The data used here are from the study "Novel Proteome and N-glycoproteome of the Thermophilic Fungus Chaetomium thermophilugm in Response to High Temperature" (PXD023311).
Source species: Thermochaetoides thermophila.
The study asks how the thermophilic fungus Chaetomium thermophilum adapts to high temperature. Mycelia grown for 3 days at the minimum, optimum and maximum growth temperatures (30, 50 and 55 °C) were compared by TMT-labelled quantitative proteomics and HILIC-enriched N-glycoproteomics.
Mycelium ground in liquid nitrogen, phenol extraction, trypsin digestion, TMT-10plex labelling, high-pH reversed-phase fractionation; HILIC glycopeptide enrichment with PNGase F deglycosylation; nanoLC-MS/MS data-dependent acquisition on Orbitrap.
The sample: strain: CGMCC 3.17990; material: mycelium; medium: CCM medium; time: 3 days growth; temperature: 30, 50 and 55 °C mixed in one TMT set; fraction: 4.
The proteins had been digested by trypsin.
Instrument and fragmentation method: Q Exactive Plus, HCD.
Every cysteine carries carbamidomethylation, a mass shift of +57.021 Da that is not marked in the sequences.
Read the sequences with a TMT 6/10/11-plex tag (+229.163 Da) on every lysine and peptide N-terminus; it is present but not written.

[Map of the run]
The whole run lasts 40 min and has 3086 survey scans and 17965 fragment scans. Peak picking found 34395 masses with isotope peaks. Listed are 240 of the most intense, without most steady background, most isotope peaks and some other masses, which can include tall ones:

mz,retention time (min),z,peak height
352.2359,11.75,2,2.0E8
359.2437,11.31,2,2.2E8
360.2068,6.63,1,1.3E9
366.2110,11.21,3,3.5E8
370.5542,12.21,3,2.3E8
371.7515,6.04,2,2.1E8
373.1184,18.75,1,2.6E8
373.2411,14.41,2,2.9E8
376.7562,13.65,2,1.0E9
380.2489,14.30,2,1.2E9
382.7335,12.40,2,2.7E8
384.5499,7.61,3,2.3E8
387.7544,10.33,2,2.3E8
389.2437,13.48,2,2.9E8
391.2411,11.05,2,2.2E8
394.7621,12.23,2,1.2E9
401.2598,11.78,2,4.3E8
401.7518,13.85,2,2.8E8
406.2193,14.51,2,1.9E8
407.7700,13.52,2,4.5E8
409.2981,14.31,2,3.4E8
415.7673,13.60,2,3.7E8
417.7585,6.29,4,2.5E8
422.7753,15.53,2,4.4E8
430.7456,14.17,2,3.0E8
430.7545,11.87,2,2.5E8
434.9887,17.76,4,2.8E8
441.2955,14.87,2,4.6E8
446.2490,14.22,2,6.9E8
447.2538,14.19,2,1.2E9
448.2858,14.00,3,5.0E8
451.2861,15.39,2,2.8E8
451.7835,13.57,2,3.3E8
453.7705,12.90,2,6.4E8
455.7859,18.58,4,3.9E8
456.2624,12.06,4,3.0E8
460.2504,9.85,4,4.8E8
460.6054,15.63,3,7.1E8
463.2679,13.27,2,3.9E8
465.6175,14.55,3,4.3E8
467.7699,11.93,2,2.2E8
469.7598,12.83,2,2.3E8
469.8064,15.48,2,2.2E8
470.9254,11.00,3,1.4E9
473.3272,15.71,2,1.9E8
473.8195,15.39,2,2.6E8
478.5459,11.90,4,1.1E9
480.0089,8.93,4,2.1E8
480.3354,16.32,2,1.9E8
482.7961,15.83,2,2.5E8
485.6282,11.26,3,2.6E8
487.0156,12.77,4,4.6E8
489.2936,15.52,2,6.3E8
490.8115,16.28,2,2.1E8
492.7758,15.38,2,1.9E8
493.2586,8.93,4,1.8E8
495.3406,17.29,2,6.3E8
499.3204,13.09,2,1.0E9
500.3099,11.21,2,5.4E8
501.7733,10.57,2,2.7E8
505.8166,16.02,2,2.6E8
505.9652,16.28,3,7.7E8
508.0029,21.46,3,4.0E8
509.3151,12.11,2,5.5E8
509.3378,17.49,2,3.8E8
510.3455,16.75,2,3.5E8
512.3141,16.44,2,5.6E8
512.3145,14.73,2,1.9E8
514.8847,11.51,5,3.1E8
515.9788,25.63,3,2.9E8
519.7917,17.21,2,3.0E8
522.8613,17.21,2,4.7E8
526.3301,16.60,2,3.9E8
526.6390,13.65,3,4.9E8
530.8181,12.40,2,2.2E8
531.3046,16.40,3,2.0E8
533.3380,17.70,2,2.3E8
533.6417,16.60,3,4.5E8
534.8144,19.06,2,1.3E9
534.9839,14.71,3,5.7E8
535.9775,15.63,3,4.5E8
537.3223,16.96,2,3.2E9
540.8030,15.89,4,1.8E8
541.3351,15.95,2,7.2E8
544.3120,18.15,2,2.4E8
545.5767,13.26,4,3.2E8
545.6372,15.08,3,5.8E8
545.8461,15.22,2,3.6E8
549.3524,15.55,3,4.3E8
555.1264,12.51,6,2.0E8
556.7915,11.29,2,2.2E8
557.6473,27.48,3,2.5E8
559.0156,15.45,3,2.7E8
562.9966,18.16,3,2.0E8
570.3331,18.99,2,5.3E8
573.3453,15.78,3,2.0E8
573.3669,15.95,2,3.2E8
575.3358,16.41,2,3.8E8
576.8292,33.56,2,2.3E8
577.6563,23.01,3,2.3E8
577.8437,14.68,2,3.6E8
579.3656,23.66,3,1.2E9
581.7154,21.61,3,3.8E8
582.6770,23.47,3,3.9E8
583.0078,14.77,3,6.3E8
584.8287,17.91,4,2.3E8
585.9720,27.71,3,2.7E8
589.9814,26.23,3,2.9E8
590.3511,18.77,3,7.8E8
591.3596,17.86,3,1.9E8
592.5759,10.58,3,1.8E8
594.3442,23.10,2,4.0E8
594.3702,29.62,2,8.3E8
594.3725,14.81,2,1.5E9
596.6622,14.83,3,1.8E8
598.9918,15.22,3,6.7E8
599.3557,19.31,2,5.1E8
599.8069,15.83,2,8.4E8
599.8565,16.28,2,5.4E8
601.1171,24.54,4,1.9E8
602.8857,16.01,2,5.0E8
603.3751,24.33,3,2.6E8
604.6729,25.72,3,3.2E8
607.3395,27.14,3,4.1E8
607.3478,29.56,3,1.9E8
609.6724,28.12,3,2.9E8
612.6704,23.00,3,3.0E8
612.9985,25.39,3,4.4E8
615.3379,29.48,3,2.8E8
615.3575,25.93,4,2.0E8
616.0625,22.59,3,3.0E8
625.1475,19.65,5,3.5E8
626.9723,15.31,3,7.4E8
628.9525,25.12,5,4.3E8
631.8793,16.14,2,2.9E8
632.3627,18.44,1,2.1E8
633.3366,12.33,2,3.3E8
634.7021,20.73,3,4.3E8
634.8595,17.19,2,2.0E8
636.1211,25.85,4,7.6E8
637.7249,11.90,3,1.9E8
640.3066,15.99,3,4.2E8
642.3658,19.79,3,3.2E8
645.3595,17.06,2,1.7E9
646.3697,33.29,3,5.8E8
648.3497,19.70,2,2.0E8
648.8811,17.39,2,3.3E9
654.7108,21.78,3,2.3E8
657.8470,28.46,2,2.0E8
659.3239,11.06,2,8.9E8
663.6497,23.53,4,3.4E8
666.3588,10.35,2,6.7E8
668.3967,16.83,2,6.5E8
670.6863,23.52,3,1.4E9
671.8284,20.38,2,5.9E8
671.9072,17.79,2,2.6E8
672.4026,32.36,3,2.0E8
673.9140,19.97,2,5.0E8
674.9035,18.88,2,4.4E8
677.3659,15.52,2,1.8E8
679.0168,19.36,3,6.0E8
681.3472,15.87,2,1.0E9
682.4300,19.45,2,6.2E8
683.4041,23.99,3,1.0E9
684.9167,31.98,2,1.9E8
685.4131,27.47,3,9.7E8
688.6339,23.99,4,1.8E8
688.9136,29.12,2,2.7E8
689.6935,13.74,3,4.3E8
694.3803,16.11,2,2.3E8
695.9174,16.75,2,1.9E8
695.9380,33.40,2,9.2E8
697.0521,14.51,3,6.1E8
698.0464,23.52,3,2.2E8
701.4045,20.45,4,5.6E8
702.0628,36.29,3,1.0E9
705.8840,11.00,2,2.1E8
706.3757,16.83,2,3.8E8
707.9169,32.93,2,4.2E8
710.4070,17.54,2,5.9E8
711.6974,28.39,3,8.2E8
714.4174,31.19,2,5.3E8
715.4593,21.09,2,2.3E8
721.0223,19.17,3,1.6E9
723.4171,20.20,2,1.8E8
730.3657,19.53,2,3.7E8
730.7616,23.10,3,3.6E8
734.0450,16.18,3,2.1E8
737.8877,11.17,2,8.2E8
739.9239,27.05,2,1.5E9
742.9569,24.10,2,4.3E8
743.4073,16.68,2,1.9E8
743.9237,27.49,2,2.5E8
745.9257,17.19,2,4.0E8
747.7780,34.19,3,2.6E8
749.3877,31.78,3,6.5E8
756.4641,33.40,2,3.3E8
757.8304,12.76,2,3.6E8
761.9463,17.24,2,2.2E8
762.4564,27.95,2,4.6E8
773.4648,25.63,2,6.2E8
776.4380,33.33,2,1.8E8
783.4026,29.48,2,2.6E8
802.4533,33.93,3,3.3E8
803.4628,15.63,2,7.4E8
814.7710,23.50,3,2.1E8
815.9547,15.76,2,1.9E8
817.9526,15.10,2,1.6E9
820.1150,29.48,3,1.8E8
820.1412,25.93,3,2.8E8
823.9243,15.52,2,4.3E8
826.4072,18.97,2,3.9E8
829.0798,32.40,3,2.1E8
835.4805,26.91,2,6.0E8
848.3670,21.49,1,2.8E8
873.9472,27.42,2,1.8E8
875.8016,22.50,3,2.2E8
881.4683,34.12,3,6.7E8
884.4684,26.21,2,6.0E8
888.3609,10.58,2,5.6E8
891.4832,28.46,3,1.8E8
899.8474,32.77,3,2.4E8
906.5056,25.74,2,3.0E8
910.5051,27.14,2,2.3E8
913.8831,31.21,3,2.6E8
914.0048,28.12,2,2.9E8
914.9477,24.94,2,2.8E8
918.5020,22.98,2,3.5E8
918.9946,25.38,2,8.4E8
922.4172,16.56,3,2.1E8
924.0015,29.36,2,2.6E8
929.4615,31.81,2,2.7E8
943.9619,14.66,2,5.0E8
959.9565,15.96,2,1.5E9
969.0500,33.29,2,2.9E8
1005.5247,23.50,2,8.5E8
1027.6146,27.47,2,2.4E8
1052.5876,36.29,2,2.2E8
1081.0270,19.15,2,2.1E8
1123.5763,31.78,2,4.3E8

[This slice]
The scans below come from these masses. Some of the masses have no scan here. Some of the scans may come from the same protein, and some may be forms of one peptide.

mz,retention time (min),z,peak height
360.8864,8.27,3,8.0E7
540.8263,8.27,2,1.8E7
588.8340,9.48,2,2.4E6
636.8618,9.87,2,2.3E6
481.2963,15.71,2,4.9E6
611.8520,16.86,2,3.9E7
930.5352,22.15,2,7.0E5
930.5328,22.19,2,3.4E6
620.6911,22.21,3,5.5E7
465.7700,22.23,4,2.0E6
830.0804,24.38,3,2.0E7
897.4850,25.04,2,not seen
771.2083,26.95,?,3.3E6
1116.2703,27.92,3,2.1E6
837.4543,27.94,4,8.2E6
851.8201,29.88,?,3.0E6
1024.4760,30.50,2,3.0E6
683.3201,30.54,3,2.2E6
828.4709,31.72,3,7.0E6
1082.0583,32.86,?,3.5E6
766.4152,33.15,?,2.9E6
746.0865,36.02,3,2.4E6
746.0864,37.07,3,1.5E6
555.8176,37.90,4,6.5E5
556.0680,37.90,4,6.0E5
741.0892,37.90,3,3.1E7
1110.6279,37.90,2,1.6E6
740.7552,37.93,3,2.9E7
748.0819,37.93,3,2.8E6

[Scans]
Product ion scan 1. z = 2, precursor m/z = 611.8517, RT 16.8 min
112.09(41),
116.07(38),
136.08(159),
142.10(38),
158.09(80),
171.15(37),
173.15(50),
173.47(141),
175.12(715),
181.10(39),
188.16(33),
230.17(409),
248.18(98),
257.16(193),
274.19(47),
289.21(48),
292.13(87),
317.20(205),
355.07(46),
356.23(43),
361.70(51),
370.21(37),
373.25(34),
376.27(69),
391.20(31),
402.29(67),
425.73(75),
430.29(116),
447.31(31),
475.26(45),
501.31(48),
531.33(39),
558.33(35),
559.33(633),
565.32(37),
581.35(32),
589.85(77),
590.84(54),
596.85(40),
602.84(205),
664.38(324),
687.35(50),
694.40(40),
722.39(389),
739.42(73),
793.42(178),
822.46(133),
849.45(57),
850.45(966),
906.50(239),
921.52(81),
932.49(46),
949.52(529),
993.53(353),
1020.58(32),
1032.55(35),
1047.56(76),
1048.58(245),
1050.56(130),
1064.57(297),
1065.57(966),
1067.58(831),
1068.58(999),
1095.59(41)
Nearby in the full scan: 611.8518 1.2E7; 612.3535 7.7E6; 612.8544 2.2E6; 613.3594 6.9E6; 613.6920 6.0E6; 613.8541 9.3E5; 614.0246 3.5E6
Proposed peptide: SIEYQVVR (very strong, 99%)
Source protein: phenylalanine--tRNA ligase (CTHT_0024970, G0S5P2, Chaetomium thermophilum)
Peaks accounted for: Imm-R-NH3 112.09, Imm-Y 136.08, y(1)-NH3 158.09, y(1) 175.12, intact tag 230.17, y(2)-NH3 257.16, y(2) 274.19, a(1) 289.21, int YQ 292.13, b(1) 317.20, y(3)-NH3 356.23, y(3) 373.25, int YQV 391.20, a(2) 402.29, b(2) 430.29, y(4) 501.31, a(3) 531.33, b(3) 559.33, precursor-H2O++ 602.84, y(5) 664.38, a(4) 694.40, b(4) 722.39, y(6) 793.42, a(5) 822.46, b(5) 850.45, y(7) 906.50, a(6) 921.52, b(6)-NH3 932.49, b(6) 949.52, b(7) 1048.58

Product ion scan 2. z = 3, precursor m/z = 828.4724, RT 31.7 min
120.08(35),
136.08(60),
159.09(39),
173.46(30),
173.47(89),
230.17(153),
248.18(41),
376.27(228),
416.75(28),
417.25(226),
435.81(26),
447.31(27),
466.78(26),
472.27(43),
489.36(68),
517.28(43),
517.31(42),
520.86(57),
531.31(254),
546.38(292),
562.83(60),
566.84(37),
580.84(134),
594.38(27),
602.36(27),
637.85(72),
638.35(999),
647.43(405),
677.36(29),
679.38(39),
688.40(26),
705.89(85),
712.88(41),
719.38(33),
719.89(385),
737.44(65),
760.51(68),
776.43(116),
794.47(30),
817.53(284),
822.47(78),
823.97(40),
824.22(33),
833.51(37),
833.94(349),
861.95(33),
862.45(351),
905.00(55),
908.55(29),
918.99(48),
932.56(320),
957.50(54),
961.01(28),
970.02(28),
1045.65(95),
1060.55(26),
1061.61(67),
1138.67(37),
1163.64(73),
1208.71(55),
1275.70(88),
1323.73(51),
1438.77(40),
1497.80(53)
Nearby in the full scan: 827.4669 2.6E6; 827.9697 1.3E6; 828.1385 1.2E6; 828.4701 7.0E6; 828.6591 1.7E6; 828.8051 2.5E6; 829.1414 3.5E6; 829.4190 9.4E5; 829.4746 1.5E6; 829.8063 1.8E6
Proposed peptide: KMDVEVDYLN(deam)GLTGLK (strong, 95%)
Source protein: phenylalanine--tRNA ligase (CTHT_0024970, G0S5P2, Chaetomium thermophilum)
Peaks accounted for: Imm-Y 136.08, intact tag 230.17, y(1) 376.27, b(3)++ 417.25, b(4)++ 466.78, y(2) 489.36, b(5)++ 531.31, y(3) 546.38, b(6)++ 580.84, b(7)++ 638.35, y(4) 647.43, b(8)++ 719.89, y(5) 760.51, b(9)++ 776.43, y(6) 817.53, precursor-H2O+++ 822.47, b(10)++ 833.94, b(11)++ 862.45, b(12)++ 918.99, b(4) 932.56, b(13)-NH3++ 961.01, y(8) 1045.65, b(5) 1061.61, y(9) 1208.71, b(7) 1275.70, y(10) 1323.73, b(8) 1438.77

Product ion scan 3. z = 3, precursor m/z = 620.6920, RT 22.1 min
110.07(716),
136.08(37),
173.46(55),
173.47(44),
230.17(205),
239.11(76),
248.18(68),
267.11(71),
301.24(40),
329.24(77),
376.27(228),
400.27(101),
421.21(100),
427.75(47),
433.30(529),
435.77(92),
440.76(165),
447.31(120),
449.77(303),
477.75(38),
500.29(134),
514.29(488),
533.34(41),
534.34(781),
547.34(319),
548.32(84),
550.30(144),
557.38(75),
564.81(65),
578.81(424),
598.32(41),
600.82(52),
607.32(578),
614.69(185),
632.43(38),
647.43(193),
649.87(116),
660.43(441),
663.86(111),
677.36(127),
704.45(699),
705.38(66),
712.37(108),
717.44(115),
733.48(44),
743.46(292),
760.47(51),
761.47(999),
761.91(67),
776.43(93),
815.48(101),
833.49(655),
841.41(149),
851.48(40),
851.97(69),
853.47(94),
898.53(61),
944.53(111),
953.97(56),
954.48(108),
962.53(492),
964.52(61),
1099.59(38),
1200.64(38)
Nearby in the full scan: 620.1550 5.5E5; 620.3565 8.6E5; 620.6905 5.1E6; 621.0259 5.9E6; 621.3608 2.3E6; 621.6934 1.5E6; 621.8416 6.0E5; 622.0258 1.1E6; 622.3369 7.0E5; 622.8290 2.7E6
Proposed peptide: VAFITHEEGLTGK (very strong, 99%)
Source protein: phenylalanine--tRNA ligase (CTHT_0024970, G0S5P2, Chaetomium thermophilum)
Peaks accounted for: Imm-H 110.07, intact tag 230.17, int TH 239.11, int HE 267.11, a(1) 301.24, b(1) 329.24, y(1) 376.27, b(2) 400.27, y(2) 433.30, b(6)-H2O++ 440.76, b(6)++ 449.77, b(7)++ 514.29, y(3) 534.34, b(3) 547.34, y(8)++ 550.30, b(8)++ 578.81, b(9)-H2O++ 598.32, y(9)++ 600.82, b(9)++ 607.32, precursor-H2O+++ 614.69, a(4) 632.43, y(4) 647.43, b(4) 660.43, b(10)++ 663.86, y(5) 704.45, b(11)-H2O++ 705.38, a(5) 733.48, b(5)-H2O 743.46, b(5) 761.47, y(6)-H2O 815.48, y(6) 833.49, b(6) 898.53, y(7)-H2O 944.53, y(7) 962.53, y(8) 1099.59, y(9) 1200.64

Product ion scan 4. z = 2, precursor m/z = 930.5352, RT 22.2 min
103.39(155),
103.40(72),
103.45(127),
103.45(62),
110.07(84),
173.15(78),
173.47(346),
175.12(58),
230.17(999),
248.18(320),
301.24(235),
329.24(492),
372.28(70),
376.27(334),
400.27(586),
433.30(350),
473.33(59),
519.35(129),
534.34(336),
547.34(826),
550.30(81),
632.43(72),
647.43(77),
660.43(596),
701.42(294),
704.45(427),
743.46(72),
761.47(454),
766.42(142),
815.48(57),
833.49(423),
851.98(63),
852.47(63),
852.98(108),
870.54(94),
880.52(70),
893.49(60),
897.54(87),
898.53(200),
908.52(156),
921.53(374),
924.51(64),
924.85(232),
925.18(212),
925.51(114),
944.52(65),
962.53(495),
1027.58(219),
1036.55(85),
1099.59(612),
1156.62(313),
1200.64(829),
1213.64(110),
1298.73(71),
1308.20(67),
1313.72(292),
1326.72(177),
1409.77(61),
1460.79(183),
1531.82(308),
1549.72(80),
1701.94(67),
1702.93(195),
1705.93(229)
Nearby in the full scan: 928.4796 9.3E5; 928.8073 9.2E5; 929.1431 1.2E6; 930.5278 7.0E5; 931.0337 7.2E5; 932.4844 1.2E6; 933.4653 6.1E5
The same neutral mass as scan 3, at another charge and at about the same time. The peaks in common include scan 3's y(3), y(4), y(5), y(6), y(7), y(8), y(8)++ and y(9).
Proposed peptide: VAFITHEEGLTGK (very strong, 99%)
Source protein: phenylalanine--tRNA ligase (CTHT_0024970, G0S5P2, Chaetomium thermophilum)
Peaks accounted for: Imm-H 110.07, intact tag 230.17, a(1) 301.24, b(1) 329.24, a(2) 372.28, y(1) 376.27, b(2) 400.27, y(2) 433.30, a(3) 519.35, y(3) 534.34, b(3) 547.34, y(8)++ 550.30, a(4) 632.43, y(4) 647.43, b(4) 660.43, y(5) 704.45, b(5)-H2O 743.46, b(5) 761.47, y(12)++ 766.42, y(6)-H2O 815.48, y(6) 833.49, a(6) 870.54, b(6)-H2O 880.52, b(6) 898.53, precursor-H2O++ 921.53, y(7)-H2O 944.52, y(7) 962.53, b(7) 1027.58, y(8) 1099.59, b(8) 1156.62, y(9) 1200.64, b(9) 1213.64, a(10) 1298.73, y(10) 1313.72, b(10) 1326.72, b(11)-H2O 1409.77, y(11) 1460.79, y(12) 1531.82

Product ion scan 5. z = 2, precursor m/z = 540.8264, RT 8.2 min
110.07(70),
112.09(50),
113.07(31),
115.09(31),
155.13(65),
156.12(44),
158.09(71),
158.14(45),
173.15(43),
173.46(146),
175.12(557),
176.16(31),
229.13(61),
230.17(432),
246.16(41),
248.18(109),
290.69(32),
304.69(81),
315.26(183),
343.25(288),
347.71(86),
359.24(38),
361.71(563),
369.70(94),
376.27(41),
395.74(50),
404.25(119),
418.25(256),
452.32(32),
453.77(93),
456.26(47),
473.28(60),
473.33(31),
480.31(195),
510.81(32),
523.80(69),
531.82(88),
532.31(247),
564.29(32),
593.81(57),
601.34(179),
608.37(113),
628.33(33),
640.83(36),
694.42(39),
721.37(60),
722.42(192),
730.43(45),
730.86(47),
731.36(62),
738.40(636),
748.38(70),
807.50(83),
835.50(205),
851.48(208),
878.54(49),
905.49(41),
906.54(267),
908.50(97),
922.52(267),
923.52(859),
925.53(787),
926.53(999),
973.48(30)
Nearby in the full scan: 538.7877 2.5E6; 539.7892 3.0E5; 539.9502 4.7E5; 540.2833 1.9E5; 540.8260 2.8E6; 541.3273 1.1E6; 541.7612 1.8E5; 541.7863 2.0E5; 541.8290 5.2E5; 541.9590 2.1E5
Proposed peptide: LHQNLAR (very strong, 99%)
Source protein: phenylalanine--tRNA ligase (CTHT_0024970, G0S5P2, Chaetomium thermophilum)
Peaks accounted for: Imm-H 110.07, Imm-R-NH3 112.09, y(1)-NH3 158.09, y(1) 175.12, y(2)-NH3 229.13, intact tag 230.17, y(2) 246.16, a(1) 315.26, b(1) 343.25, y(3) 359.24, b(4)++ 361.71, y(6)++ 369.70, b(5)++ 418.25, a(2) 452.32, b(6)++ 453.77, y(4)-NH3 456.26, y(4) 473.28, b(2) 480.31, precursor-H2O++ 531.82, precursor-NH3++ 532.31, y(5) 601.34, b(3) 608.37, a(4) 694.42, y(6)-NH3 721.37, b(4) 722.42, y(6) 738.40, a(5) 807.50, b(5) 835.50, a(6) 878.54, b(6) 906.54

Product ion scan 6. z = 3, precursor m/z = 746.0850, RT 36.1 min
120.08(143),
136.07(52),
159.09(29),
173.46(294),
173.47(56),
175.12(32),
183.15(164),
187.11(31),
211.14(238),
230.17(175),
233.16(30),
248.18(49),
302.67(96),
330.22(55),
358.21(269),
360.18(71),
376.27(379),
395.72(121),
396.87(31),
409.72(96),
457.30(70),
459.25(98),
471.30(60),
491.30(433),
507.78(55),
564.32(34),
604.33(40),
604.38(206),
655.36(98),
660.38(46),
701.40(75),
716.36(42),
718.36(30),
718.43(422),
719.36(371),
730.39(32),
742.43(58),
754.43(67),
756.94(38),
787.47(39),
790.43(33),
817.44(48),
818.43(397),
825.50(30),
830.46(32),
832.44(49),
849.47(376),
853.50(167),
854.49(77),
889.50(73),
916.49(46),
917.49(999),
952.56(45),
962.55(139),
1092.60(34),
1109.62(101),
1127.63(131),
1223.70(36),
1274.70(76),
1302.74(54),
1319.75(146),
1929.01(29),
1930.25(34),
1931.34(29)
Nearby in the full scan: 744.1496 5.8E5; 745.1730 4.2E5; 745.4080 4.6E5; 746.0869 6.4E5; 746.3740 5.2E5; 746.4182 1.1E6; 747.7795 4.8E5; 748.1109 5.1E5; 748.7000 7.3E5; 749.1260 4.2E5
Proposed peptide: AGVM(ox)DVVPLFLMNLDK (very strong, 99%)
Source protein: Hemerythrin-like domain-containing protein (CTHT_0055400, G0SC01, Chaetomium thermophilum)
Peaks accounted for: Imm-F 120.08, int PL-CO 183.15, int PL 211.14, intact tag 230.17, int PLF 358.21, y(1) 376.27, b(3) 457.30, int PLFL 471.30, y(2) 491.30, b(4) 604.33, y(3) 604.38, b(5)-CH4SO 655.36, y(9)++ 660.38, y(4)-NH3 701.40, y(4) 718.43, b(5) 719.36, b(6)-CH4SO 754.43, a(6) 790.43, b(6) 818.43, y(5)-NH3 832.44, y(5) 849.47, b(7)-CH4SO 853.50, a(7) 889.50, b(7) 917.49, y(6) 962.55, y(7)-NH3 1092.60, y(7) 1109.62, b(9) 1127.63, b(10) 1274.70, y(9)-NH3 1302.74, y(9) 1319.75

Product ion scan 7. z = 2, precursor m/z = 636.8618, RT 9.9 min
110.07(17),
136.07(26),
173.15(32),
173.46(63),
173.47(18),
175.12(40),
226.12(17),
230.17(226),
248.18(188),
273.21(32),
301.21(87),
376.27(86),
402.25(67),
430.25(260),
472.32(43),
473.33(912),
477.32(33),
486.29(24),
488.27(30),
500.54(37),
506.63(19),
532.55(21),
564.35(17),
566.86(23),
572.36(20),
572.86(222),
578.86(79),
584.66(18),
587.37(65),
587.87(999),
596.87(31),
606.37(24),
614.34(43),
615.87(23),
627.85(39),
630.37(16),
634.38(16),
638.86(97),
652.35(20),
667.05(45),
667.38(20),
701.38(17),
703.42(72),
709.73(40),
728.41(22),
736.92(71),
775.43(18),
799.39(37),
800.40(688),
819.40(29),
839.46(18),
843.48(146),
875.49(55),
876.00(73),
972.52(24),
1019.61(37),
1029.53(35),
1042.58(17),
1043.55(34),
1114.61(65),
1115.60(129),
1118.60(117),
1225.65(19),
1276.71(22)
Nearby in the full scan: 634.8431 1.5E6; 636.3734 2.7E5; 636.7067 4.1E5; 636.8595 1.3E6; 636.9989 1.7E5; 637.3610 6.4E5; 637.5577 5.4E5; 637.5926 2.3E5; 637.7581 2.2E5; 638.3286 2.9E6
Proposed peptide: AEPSADPK (very strong, 99%)
Source protein: phenylalanine--tRNA ligase (CTHT_0024970, G0S5P2, Chaetomium thermophilum)
Peaks accounted for: intact tag 230.17, a(1) 273.21, b(1) 301.21, y(1) 376.27, a(2) 402.25, b(2) 430.25, y(2) 473.33, precursor-H2O++ 627.85, y(5)-H2O 728.41, b(6) 800.40, y(6) 843.48, y(7) 972.52

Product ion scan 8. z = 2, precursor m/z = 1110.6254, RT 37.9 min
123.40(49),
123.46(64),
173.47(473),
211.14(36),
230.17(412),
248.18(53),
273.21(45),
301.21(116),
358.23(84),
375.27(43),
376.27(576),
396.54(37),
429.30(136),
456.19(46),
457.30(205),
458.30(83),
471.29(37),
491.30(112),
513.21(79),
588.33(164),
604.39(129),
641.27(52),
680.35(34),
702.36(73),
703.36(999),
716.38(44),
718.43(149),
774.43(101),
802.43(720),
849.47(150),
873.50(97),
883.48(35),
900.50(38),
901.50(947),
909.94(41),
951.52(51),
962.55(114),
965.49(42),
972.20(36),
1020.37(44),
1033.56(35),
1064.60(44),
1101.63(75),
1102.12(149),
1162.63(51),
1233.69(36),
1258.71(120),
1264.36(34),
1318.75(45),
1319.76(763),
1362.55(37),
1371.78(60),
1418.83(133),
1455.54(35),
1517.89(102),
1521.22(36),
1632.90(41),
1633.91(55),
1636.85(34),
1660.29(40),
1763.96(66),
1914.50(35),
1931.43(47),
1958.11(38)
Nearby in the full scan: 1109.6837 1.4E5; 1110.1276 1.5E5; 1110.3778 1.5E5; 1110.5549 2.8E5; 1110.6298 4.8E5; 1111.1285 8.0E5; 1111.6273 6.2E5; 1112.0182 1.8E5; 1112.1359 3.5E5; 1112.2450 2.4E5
Against scan 6, this peptide measures about 16.00 Da lighter. Shared peaks include that scan's b(3), y(1), y(2), y(3), y(4), y(5), y(6) and y(9). Moved by the same mass: that scan's b(4) to 588.33, b(5) to 703.36, b(6) to 802.43, b(7) to 901.50, b(10) to 1258.71.
Proposed peptide: AGVMDVVPLFLMNLDK (very strong, 99%)
Source protein: Hemerythrin-like domain-containing protein (CTHT_0055400, G0SC01, Chaetomium thermophilum)
Peaks accounted for: int PL 211.14, intact tag 230.17, a(1) 273.21, b(1) 301.21, b(2) 358.23, y(1) 376.27, a(3) 429.30, b(3) 457.30, int PLFL 471.29, y(2) 491.30, b(4) 588.33, y(3) 604.39, b(5) 703.36, int PLFLMN 716.38, y(4) 718.43, a(6) 774.43, b(6) 802.43, y(5) 849.47, a(7) 873.50, b(7)-H2O 883.48, b(7) 901.50, y(15)-H2O++ 951.52, y(6) 962.55, precursor-H2O++ 1101.63, precursor-NH3++ 1102.12, b(10) 1258.71, y(9) 1319.76, b(11) 1371.78, y(10) 1418.83, y(11) 1517.89, y(13) 1763.96

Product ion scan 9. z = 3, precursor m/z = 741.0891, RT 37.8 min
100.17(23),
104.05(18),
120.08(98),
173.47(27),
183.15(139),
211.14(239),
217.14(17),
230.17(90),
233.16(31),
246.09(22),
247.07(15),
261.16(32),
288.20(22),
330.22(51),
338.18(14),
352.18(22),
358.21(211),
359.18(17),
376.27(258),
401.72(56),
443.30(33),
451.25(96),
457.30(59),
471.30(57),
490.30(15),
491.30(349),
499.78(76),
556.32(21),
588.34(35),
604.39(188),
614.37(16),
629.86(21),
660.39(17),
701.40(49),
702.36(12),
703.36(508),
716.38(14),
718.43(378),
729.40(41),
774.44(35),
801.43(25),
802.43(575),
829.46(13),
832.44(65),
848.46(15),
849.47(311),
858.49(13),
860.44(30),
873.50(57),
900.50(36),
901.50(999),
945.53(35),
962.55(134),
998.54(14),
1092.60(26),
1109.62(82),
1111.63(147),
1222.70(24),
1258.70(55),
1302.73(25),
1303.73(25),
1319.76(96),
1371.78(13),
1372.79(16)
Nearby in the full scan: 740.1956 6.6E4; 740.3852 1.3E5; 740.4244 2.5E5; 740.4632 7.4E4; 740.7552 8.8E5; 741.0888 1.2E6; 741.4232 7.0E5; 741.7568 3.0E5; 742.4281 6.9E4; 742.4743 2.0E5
Proposed peptide: AGVMDVVPLFLMNLDK isolated at M+1 (very strong, 99%)
Source protein: Hemerythrin-like domain-containing protein (CTHT_0055400, G0SC01, Chaetomium thermophilum)
Peaks accounted for: Imm-M 104.05, Imm-F 120.08, int PL-CO 183.15, int PL 211.14, intact tag 230.17, int LF-CO 233.16, int MN 246.09, int MD 247.07, int LF 261.16, int PLF 358.21, int LMN 359.18, y(1) 376.27, b(3) 457.30, int PLFL 471.30, y(2) 491.30, b(4) 588.34, y(3) 604.39, y(9)++ 660.39, y(4)-NH3 701.40, b(5) 703.36, int PLFLMN 716.38, y(4) 718.43, a(6) 774.44, b(6) 802.43, y(5)-NH3 832.44, y(5) 849.47, a(7) 873.50, b(7) 901.50, y(6)-NH3 945.53, y(6) 962.55, b(8) 998.54, y(7)-NH3 1092.60, y(7) 1109.62, b(9) 1111.63, y(8) 1222.70, b(10) 1258.70, y(9)-NH3 1302.73, y(9)-NH3 isotope 1303.73, y(9) 1319.76, b(11) 1371.78, b(11) isotope 1372.79

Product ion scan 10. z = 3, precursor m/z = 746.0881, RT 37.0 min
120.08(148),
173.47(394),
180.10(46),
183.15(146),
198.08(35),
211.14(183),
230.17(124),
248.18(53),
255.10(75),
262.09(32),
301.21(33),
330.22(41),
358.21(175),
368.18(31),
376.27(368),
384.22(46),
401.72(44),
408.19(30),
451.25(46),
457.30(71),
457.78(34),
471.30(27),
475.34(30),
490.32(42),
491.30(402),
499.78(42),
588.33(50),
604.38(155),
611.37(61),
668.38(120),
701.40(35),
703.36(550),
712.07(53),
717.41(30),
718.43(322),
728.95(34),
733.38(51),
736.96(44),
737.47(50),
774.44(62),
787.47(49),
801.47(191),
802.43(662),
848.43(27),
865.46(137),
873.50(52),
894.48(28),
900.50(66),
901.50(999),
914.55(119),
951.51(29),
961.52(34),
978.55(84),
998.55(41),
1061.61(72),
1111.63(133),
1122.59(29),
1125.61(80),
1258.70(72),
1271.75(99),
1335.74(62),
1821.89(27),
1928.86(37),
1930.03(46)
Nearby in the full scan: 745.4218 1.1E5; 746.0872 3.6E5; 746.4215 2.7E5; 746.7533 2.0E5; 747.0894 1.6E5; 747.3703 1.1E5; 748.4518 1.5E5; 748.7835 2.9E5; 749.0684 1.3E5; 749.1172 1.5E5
Same precursor as scan 6. A modification may sit on another residue here, which would move the fragments between the two sites. The peaks in common include that scan's b(3), y(1), y(2), y(3) and y(4).
Proposed peptide: AGVMDVVPLFLM(ox)NLDK (very strong, 99%)
Source protein: Hemerythrin-like domain-containing protein (CTHT_0055400, G0SC01, Chaetomium thermophilum)
Peaks accounted for: Imm-F 120.08, int PL-CO 183.15, int PL 211.14, intact tag 230.17, int M(ox)N 262.09, b(1) 301.21, int PLF 358.21, y(1) 376.27, int FLM(ox) 408.19, b(3) 457.30, int PLFL 471.30, y(2) 491.30, b(4) 588.33, y(3) 604.38, y(9)++ 668.38, y(4)-NH3 701.40, b(5) 703.36, y(4) 718.43, a(6) 774.44, y(5)-CH4SO 801.47, b(6) 802.43, y(5)-NH3 848.43, y(5) 865.46, a(7) 873.50, b(7) 901.50, y(6)-CH4SO 914.55, y(6)-NH3 961.52, y(6) 978.55, b(8) 998.55, y(7)-CH4SO 1061.61, b(9) 1111.63, y(7) 1125.61, b(10) 1258.70, y(9)-CH4SO 1271.75, y(9) 1335.74

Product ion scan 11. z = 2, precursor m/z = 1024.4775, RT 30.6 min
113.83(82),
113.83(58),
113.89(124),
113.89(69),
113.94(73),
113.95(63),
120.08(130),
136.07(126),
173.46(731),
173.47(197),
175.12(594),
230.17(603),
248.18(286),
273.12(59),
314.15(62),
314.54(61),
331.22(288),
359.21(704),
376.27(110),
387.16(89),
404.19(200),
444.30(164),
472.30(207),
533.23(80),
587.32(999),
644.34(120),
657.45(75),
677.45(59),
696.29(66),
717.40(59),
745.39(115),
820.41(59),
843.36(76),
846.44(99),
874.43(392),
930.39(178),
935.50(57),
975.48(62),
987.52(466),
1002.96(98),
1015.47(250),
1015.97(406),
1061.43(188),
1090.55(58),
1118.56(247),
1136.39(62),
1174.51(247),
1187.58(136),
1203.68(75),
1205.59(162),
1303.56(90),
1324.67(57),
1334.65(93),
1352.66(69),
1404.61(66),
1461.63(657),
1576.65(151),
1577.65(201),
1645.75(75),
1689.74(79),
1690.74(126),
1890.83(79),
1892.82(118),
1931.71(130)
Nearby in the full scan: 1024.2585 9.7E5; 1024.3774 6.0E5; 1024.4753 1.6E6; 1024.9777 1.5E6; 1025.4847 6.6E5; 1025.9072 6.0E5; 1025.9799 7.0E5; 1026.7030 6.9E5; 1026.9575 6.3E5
Proposed peptide: EIN(deam)GTELMSFYENDR (very strong, 99%)
Source protein: phenylalanine--tRNA ligase (CTHT_0024970, G0S5P2, Chaetomium thermophilum)
Peaks accounted for: Imm-F 120.08, Imm-Y 136.07, y(1) 175.12, intact tag 230.17, y(2)-NH3 273.12, a(1) 331.22, b(1) 359.21, y(3)-NH3 387.16, y(3) 404.19, a(2) 444.30, b(2) 472.30, y(4) 533.23, b(3) 587.32, b(4) 644.34, y(5) 696.29, a(5) 717.40, b(5) 745.39, y(6) 843.36, a(6) 846.44, b(6) 874.43, y(7) 930.39, b(7) 987.52, precursor-H2O++ 1015.47, precursor-NH3++ 1015.97, y(8) 1061.43, b(8) 1118.56, y(9) 1174.51, b(9)-H2O 1187.58, b(9) 1205.59, y(10) 1303.56, a(10) 1324.67, b(10)-H2O 1334.65, b(10) 1352.66, y(11) 1404.61, y(12) 1461.63, y(13) 1576.65, y(13) isotope 1577.65, y(14) 1689.74, y(14) isotope 1690.74

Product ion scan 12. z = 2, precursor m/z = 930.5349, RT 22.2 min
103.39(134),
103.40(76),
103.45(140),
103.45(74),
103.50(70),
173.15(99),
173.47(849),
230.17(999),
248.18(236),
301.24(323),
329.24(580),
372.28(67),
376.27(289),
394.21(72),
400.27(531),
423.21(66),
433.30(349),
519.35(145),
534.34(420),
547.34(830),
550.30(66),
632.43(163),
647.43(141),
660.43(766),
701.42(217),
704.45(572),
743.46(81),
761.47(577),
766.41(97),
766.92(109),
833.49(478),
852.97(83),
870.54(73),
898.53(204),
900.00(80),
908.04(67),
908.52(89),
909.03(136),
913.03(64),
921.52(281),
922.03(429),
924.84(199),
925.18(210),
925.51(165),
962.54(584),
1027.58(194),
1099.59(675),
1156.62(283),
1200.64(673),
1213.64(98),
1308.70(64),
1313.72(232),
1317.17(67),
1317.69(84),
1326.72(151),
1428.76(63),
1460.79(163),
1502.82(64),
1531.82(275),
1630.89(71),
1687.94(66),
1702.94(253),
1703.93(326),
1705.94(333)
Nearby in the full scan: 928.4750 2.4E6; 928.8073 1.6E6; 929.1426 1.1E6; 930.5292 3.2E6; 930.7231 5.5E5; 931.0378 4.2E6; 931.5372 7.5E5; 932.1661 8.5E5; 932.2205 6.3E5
Same precursor as scan 4 and at about the same time. Recurring here: that scan's y(7), y(8), y(8)++, y(9), y(10), y(11), y(12) and y(12)++.
Proposed peptide: VAFITHEEGLTGK (very strong, 99%)
Source protein: phenylalanine--tRNA ligase (CTHT_0024970, G0S5P2, Chaetomium thermophilum)
Peaks accounted for: intact tag 230.17, a(1) 301.24, b(1) 329.24, a(2) 372.28, y(1) 376.27, b(2) 400.27, y(2) 433.30, a(3) 519.35, y(3) 534.34, b(3) 547.34, y(8)++ 550.30, a(4) 632.43, y(4) 647.43, b(4) 660.43, y(5) 704.45, b(5)-H2O 743.46, b(5) 761.47, y(12)++ 766.41, y(12)++ isotope 766.92, y(6) 833.49, a(6) 870.54, b(6) 898.53, precursor-H2O++ 921.52, precursor-H2O++ isotope 922.03, y(7) 962.54, b(7) 1027.58, y(8) 1099.59, b(8) 1156.62, y(9) 1200.64, b(9) 1213.64, y(10) 1313.72, b(10) 1326.72, y(11) 1460.79, y(12) 1531.82

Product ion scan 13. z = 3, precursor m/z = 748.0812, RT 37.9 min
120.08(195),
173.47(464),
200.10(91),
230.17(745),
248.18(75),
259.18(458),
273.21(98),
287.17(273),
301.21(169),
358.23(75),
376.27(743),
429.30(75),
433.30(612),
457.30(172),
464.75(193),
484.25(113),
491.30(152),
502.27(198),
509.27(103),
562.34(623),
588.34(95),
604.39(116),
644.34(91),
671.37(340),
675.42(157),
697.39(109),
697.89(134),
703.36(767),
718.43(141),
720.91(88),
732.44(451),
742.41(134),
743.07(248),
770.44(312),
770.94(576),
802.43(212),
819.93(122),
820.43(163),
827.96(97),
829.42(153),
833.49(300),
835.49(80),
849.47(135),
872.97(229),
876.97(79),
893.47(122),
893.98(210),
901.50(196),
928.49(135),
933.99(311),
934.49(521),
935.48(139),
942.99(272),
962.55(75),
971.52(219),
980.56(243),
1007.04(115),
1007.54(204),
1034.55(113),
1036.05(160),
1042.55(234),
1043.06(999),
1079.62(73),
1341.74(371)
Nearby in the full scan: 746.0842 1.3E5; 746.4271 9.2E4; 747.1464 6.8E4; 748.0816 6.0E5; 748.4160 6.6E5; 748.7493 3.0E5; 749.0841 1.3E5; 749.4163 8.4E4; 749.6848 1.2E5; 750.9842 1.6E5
Proposed peptide: no confident match

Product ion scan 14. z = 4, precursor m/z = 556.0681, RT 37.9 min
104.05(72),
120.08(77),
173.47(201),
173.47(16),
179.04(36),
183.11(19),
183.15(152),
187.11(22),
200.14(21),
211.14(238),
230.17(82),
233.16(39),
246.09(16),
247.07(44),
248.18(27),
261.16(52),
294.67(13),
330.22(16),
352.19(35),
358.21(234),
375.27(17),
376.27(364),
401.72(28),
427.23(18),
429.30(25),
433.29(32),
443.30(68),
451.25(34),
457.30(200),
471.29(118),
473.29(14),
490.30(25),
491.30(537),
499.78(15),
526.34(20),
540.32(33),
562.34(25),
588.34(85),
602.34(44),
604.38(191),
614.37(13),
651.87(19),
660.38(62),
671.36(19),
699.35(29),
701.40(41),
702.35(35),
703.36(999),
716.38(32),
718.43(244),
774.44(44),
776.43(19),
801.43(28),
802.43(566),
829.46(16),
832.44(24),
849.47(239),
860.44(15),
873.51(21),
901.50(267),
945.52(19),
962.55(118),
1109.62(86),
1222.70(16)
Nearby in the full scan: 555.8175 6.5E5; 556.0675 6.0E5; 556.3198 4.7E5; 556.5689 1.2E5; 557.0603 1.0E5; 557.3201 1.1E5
Proposed peptide: AGVMDVVPLFLMNLDK isolated at M+1 (very strong, 99%)
Source protein: Hemerythrin-like domain-containing protein (CTHT_0055400, G0SC01, Chaetomium thermophilum)
Peaks accounted for: Imm-M 104.05, Imm-F 120.08, int PL-CO 183.15, int PL 211.14, intact tag 230.17, int LF-CO 233.16, int MN 246.09, int MD 247.07, int LF 261.16, int PLF 358.21, y(1) 376.27, a(3) 429.30, b(3) 457.30, int PLFL 471.29, y(2)-H2O 473.29, y(2) 491.30, b(4) 588.34, int PLFLM 602.34, y(3) 604.38, y(9)-NH3++ 651.87, y(9)++ 660.38, y(4)-NH3 701.40, b(5) 703.36, int PLFLMN 716.38, y(4) 718.43, a(6) 774.44, b(6) 802.43, y(5)-NH3 832.44, y(5) 849.47, a(7) 873.51, b(7) 901.50, y(6)-NH3 945.52, y(6) 962.55, y(7) 1109.62, y(8) 1222.70

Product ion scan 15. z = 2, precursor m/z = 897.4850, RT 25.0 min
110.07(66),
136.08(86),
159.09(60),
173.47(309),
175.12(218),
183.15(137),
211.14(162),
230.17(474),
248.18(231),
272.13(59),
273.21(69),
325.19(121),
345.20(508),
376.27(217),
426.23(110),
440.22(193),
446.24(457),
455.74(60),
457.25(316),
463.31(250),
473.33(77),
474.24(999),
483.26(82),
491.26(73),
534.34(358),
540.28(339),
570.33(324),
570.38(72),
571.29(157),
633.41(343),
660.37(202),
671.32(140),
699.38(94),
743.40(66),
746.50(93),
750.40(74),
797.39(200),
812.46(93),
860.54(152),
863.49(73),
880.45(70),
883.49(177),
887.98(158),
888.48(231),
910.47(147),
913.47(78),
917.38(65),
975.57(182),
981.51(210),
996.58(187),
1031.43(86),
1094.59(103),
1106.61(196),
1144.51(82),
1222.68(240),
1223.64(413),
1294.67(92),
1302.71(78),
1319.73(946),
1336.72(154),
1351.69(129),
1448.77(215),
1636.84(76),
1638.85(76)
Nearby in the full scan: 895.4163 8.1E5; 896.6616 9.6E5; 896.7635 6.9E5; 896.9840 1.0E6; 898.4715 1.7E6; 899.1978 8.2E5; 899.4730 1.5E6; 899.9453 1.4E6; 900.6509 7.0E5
Proposed peptide: DEPPELAIEIPANR isolated at M+1 (very strong, 99%)
Source protein: phenylalanine--tRNA ligase (CTHT_0024970, G0S5P2, Chaetomium thermophilum)
Peaks accounted for: y(1) 175.12, int IP-CO 183.15, int IP 211.14, intact tag 230.17, y(2)-NH3 272.13, b(1) 345.20, y(4)-NH3 440.22, a(2) 446.24, y(4) 457.25, b(2) 474.24, y(5) 570.33, b(3) 571.29, y(12)++ 660.37, y(6) 699.38, b(5) 797.39, y(7) 812.46, y(8) 883.49, precursor-H2O++ 887.98, precursor-NH3++ 888.48, b(6) 910.47, b(7) 981.51, y(9) 996.58, b(8) 1094.59, y(11) 1222.68, b(9) 1223.64, y(12)-NH3 1302.71, y(12) 1319.73, b(10) 1336.72, y(13) 1448.77

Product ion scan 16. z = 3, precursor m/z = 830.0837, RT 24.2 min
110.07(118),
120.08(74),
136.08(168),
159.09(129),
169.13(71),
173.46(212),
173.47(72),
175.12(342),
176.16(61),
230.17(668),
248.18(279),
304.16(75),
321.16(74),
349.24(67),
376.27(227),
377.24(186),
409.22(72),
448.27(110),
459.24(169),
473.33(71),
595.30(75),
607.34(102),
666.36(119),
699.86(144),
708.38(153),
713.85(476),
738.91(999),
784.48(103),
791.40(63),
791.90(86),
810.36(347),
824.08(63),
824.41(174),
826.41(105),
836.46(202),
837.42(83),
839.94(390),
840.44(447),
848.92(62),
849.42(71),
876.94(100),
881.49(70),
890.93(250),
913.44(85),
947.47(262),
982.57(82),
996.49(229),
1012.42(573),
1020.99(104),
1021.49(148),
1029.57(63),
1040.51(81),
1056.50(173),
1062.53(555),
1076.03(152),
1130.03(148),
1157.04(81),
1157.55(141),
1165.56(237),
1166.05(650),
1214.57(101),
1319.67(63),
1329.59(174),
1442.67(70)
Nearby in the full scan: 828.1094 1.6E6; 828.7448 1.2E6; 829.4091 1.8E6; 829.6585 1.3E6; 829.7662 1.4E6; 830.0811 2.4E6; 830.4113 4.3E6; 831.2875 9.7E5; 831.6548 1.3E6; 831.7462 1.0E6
Proposed peptide: FASCDSN(deam)GKPQELWAYR (very strong, 99%)
Source protein: Hemerythrin-like domain-containing protein (CTHT_0055400, G0SC01, Chaetomium thermophilum)
Peaks accounted for: Imm-F 120.08, Imm-Y 136.08, Imm-W 159.09, y(1) 175.12, intact tag 230.17, y(2)-NH3 321.16, a(1) 349.24, b(1) 377.24, y(3) 409.22, b(2) 448.27, y(4) 595.30, y(5) 708.38, b(9)++ 713.85, y(10)++ 738.91, b(5) 810.36, precursor-H2O+++ 824.08, precursor-NH3+++ 824.41, b(11)++ 826.41, y(6) 837.42, y(12)++ 839.94, y(12)++ isotope 840.44, b(12)++ 890.93, b(13)++ 947.47, b(7) 1012.42, y(15)++ 1020.99, y(15)++ isotope 1021.49, b(14)++ 1040.51, y(16)++ 1056.50, y(8) 1062.53, b(15)++ 1076.03

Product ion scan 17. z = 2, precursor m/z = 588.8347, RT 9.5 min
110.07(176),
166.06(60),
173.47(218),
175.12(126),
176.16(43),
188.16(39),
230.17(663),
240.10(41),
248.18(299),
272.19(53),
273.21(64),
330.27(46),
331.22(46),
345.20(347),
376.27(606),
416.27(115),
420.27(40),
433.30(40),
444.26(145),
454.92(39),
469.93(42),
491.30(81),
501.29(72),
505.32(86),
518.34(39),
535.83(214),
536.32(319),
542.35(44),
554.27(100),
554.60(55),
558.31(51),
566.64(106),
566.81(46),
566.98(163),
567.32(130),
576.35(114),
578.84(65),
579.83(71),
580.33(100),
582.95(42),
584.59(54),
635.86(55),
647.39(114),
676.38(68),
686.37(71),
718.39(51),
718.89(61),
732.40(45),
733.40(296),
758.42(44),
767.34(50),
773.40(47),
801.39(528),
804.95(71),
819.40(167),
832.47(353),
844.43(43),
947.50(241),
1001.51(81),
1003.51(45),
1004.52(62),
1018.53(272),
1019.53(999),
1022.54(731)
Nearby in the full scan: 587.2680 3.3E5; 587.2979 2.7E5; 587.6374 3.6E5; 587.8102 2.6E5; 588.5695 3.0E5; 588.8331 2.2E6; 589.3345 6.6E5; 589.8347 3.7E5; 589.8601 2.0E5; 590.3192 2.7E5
Proposed peptide: unidentified

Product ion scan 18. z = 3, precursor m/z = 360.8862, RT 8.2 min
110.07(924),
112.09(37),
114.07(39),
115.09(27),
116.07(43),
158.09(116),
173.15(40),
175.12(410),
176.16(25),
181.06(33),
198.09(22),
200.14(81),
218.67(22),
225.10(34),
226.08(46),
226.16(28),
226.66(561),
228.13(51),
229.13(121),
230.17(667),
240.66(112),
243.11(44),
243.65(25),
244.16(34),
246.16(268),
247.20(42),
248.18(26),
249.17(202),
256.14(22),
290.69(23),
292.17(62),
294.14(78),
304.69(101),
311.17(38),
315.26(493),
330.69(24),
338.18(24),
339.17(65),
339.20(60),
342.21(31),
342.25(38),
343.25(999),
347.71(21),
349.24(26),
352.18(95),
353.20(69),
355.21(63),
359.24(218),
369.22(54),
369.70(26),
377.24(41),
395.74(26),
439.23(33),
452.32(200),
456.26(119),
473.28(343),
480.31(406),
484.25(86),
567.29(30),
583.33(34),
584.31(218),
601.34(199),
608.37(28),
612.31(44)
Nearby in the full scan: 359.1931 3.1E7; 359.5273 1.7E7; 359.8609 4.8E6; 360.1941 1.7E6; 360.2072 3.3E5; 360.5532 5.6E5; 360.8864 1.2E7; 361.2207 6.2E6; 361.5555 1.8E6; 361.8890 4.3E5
Same neutral mass as scan 5, in a different charge state and at about the same time. Recurring here: that scan's b(2), b(3), y(1), y(2), y(3), y(4), y(5) and y(6)++.
Proposed peptide: LHQNLAR (very strong, 99%)
Source protein: phenylalanine--tRNA ligase (CTHT_0024970, G0S5P2, Chaetomium thermophilum)
Peaks accounted for: Imm-H 110.07, Imm-R-NH3 112.09, y(1)-NH3 158.09, y(1) 175.12, int NL-CO 200.14, int NL 228.13, y(2)-NH3 229.13, intact tag 230.17, b(2)++ 240.66, int QN 243.11, y(2) 246.16, b(3)++ 304.69, a(1) 315.26, y(3)-NH3 342.21, b(1) 343.25, b(4)-NH3++ 353.20, precursor-NH3+++ 355.21, y(3) 359.24, y(6)++ 369.70, a(2) 452.32, y(4)-NH3 456.26, y(4) 473.28, b(2) 480.31, y(5)-NH3 584.31, y(5) 601.34, b(3) 608.37

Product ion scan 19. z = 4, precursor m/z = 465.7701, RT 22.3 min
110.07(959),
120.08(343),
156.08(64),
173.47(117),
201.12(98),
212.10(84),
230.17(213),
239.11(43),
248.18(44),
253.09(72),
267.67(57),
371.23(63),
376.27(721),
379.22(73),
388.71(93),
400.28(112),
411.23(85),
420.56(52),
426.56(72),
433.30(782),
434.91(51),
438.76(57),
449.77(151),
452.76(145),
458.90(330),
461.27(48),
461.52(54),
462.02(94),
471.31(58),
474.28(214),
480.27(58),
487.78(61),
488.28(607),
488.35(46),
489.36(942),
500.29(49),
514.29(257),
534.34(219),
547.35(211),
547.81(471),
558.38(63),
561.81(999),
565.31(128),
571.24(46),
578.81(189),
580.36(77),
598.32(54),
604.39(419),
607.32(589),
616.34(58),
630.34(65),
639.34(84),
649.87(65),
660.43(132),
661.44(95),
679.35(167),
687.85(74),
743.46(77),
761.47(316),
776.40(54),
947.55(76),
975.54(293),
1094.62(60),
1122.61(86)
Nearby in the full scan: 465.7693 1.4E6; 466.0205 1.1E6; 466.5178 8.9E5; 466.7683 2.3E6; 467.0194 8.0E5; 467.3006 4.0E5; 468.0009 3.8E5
The same neutral mass as scan 3, in a different charge state and at about the same time. The peaks in common include scan 3's b(5), b(6)++, b(7)++, b(8)++, b(9)++, y(1), y(2) and y(3).
Proposed peptide: VAFITHEEGLTGK (very strong, 99%)
Source protein: phenylalanine--tRNA ligase (CTHT_0024970, G0S5P2, Chaetomium thermophilum)
Peaks accounted for: Imm-H 110.07, Imm-F 120.08, intact tag 230.17, int TH 239.11, y(3)++ 267.67, y(1) 376.27, b(2) 400.28, y(2) 433.30, b(6)++ 449.77, precursor-H2O++++ 461.27, precursor-NH3++++ 461.52, b(7)++ 514.29, y(3) 534.34, b(3) 547.35, b(8)++ 578.81, b(9)-H2O++ 598.32, b(9)++ 607.32, b(4) 660.43, b(5)-H2O 743.46, b(5) 761.47

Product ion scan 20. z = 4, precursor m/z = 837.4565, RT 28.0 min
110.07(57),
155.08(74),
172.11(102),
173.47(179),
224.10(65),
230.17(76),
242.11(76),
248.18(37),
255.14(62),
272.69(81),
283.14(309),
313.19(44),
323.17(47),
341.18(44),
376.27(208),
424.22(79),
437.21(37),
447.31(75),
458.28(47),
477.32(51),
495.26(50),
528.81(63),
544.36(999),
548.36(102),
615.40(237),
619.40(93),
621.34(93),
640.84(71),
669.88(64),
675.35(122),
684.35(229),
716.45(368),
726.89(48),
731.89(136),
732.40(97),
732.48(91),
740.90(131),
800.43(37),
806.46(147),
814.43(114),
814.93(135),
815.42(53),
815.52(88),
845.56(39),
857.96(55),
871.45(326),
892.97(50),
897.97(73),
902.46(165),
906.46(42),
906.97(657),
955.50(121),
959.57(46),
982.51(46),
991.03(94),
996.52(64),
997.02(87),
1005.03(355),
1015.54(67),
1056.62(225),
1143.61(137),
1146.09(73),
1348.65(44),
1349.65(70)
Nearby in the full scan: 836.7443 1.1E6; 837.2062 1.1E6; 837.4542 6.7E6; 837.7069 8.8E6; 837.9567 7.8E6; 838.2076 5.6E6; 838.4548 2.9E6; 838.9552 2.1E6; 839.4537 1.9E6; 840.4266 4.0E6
Proposed peptide: EVEVTDLQHSIFNAPVPGQPGSVTAPAK (very strong, 99%)
Source protein: U2 small nuclear ribonucleoprotein B'-like protein (CTHT_0054050, G0SBL9, Chaetomium thermophilum)
Peaks accounted for: Imm-H 110.07, int PG 155.08, int PGS-H2O 224.10, intact tag 230.17, int PGS 242.11, y(3)++ 272.69, int NAP 283.14, int PGSV 341.18, y(1) 376.27, int PGQPG 437.21, y(2) 447.31, b(2) 458.28, y(9)++ 528.81, y(3) 544.36, y(4) 615.40, b(9)++ 640.84, y(12)++ 669.88, b(10)-H2O++ 675.35, b(10)++ 684.35, y(5) 716.45, b(11)-H2O++ 731.89, b(11)++ 740.90, b(12)++ 814.43, b(12)++ isotope 814.93, y(6) 815.52, b(13)++ 871.45, b(14)-H2O++ 897.97, b(6) 902.46, b(14)++ 906.97, b(15)++ 955.50, y(8) 959.57, b(16)-NH3++ 996.52, b(16)-NH3++ isotope 997.02, b(16)++ 1005.03, b(7) 1015.54, y(9) 1056.62, b(8) 1143.61, b(19)++ 1146.09

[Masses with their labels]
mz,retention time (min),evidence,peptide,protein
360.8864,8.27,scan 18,LHQNLAR,phenylalanine--tRNA ligase (G0S5P2)
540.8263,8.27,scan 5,LHQNLAR,phenylalanine--tRNA ligase (G0S5P2)
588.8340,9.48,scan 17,unassigned,-
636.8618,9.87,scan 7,AEPSADPK,phenylalanine--tRNA ligase (G0S5P2)
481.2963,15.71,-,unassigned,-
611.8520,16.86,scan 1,SIEYQVVR,phenylalanine--tRNA ligase (G0S5P2)
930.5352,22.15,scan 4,VAFITHEEGLTGK,phenylalanine--tRNA ligase (G0S5P2)
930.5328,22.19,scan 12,VAFITHEEGLTGK,phenylalanine--tRNA ligase (G0S5P2)
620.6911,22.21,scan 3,VAFITHEEGLTGK,phenylalanine--tRNA ligase (G0S5P2)
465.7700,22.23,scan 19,VAFITHEEGLTGK,phenylalanine--tRNA ligase (G0S5P2)
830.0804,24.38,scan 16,FASCDSN(deam)GKPQELWAYR,Hemerythrin-like domain-containing protein (G0SC01)
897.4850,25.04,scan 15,DEPPELAIEIPANR isolated at M+1,phenylalanine--tRNA ligase (G0S5P2)
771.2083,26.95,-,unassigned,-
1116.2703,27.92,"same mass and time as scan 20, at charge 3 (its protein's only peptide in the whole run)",EVEVTDLQHSIFNAPVPGQPGSVTAPAK,U2 small nuclear ribonucleoprotein B'-like protein (G0SBL9) (rests on one peptide)
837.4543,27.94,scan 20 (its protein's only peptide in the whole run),EVEVTDLQHSIFNAPVPGQPGSVTAPAK,U2 small nuclear ribonucleoprotein B'-like protein (G0SBL9) (rests on one peptide)
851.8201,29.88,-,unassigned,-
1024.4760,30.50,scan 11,EIN(deam)GTELMSFYENDR,phenylalanine--tRNA ligase (G0S5P2)
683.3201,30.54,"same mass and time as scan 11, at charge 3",EIN(deam)GTELMSFYENDR,phenylalanine--tRNA ligase (G0S5P2)
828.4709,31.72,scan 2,KMDVEVDYLN(deam)GLTGLK,phenylalanine--tRNA ligase (G0S5P2)
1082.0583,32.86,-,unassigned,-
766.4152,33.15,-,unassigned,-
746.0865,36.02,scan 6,AGVM(ox)DVVPLFLMNLDK,Hemerythrin-like domain-containing protein (G0SC01)
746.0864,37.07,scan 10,AGVMDVVPLFLM(ox)NLDK,Hemerythrin-like domain-containing protein (G0SC01)
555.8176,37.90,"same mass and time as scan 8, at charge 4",AGVMDVVPLFLMNLDK,Hemerythrin-like domain-containing protein (G0SC01)
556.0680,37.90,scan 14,AGVMDVVPLFLMNLDK isolated at M+1,Hemerythrin-like domain-containing protein (G0SC01)
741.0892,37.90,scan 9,AGVMDVVPLFLMNLDK isolated at M+1,Hemerythrin-like domain-containing protein (G0SC01)
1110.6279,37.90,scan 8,AGVMDVVPLFLMNLDK,Hemerythrin-like domain-containing protein (G0SC01)
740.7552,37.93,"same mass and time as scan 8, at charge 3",AGVMDVVPLFLMNLDK,Hemerythrin-like domain-containing protein (G0SC01)
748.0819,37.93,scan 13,unassigned,-

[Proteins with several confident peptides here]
- Scans 1, 2, 3, 4, 5, 7, 11, 12, 15, 18 and 19: 7 peptides of phenylalanine--tRNA ligase (CTHT_0024970, G0S5P2, Chaetomium thermophilum). These scans cover residues 48-61, 137-143, 182-196, 298-313, 330-337, 437-444 and 517-529 of its 604 residues.
- Scans 6, 8, 9, 10, 14 and 16: 2 peptides of Hemerythrin-like domain-containing protein (CTHT_0055400, G0SC01, Chaetomium thermophilum). These scans cover residues 227-242 and 277-293 of its 307 residues.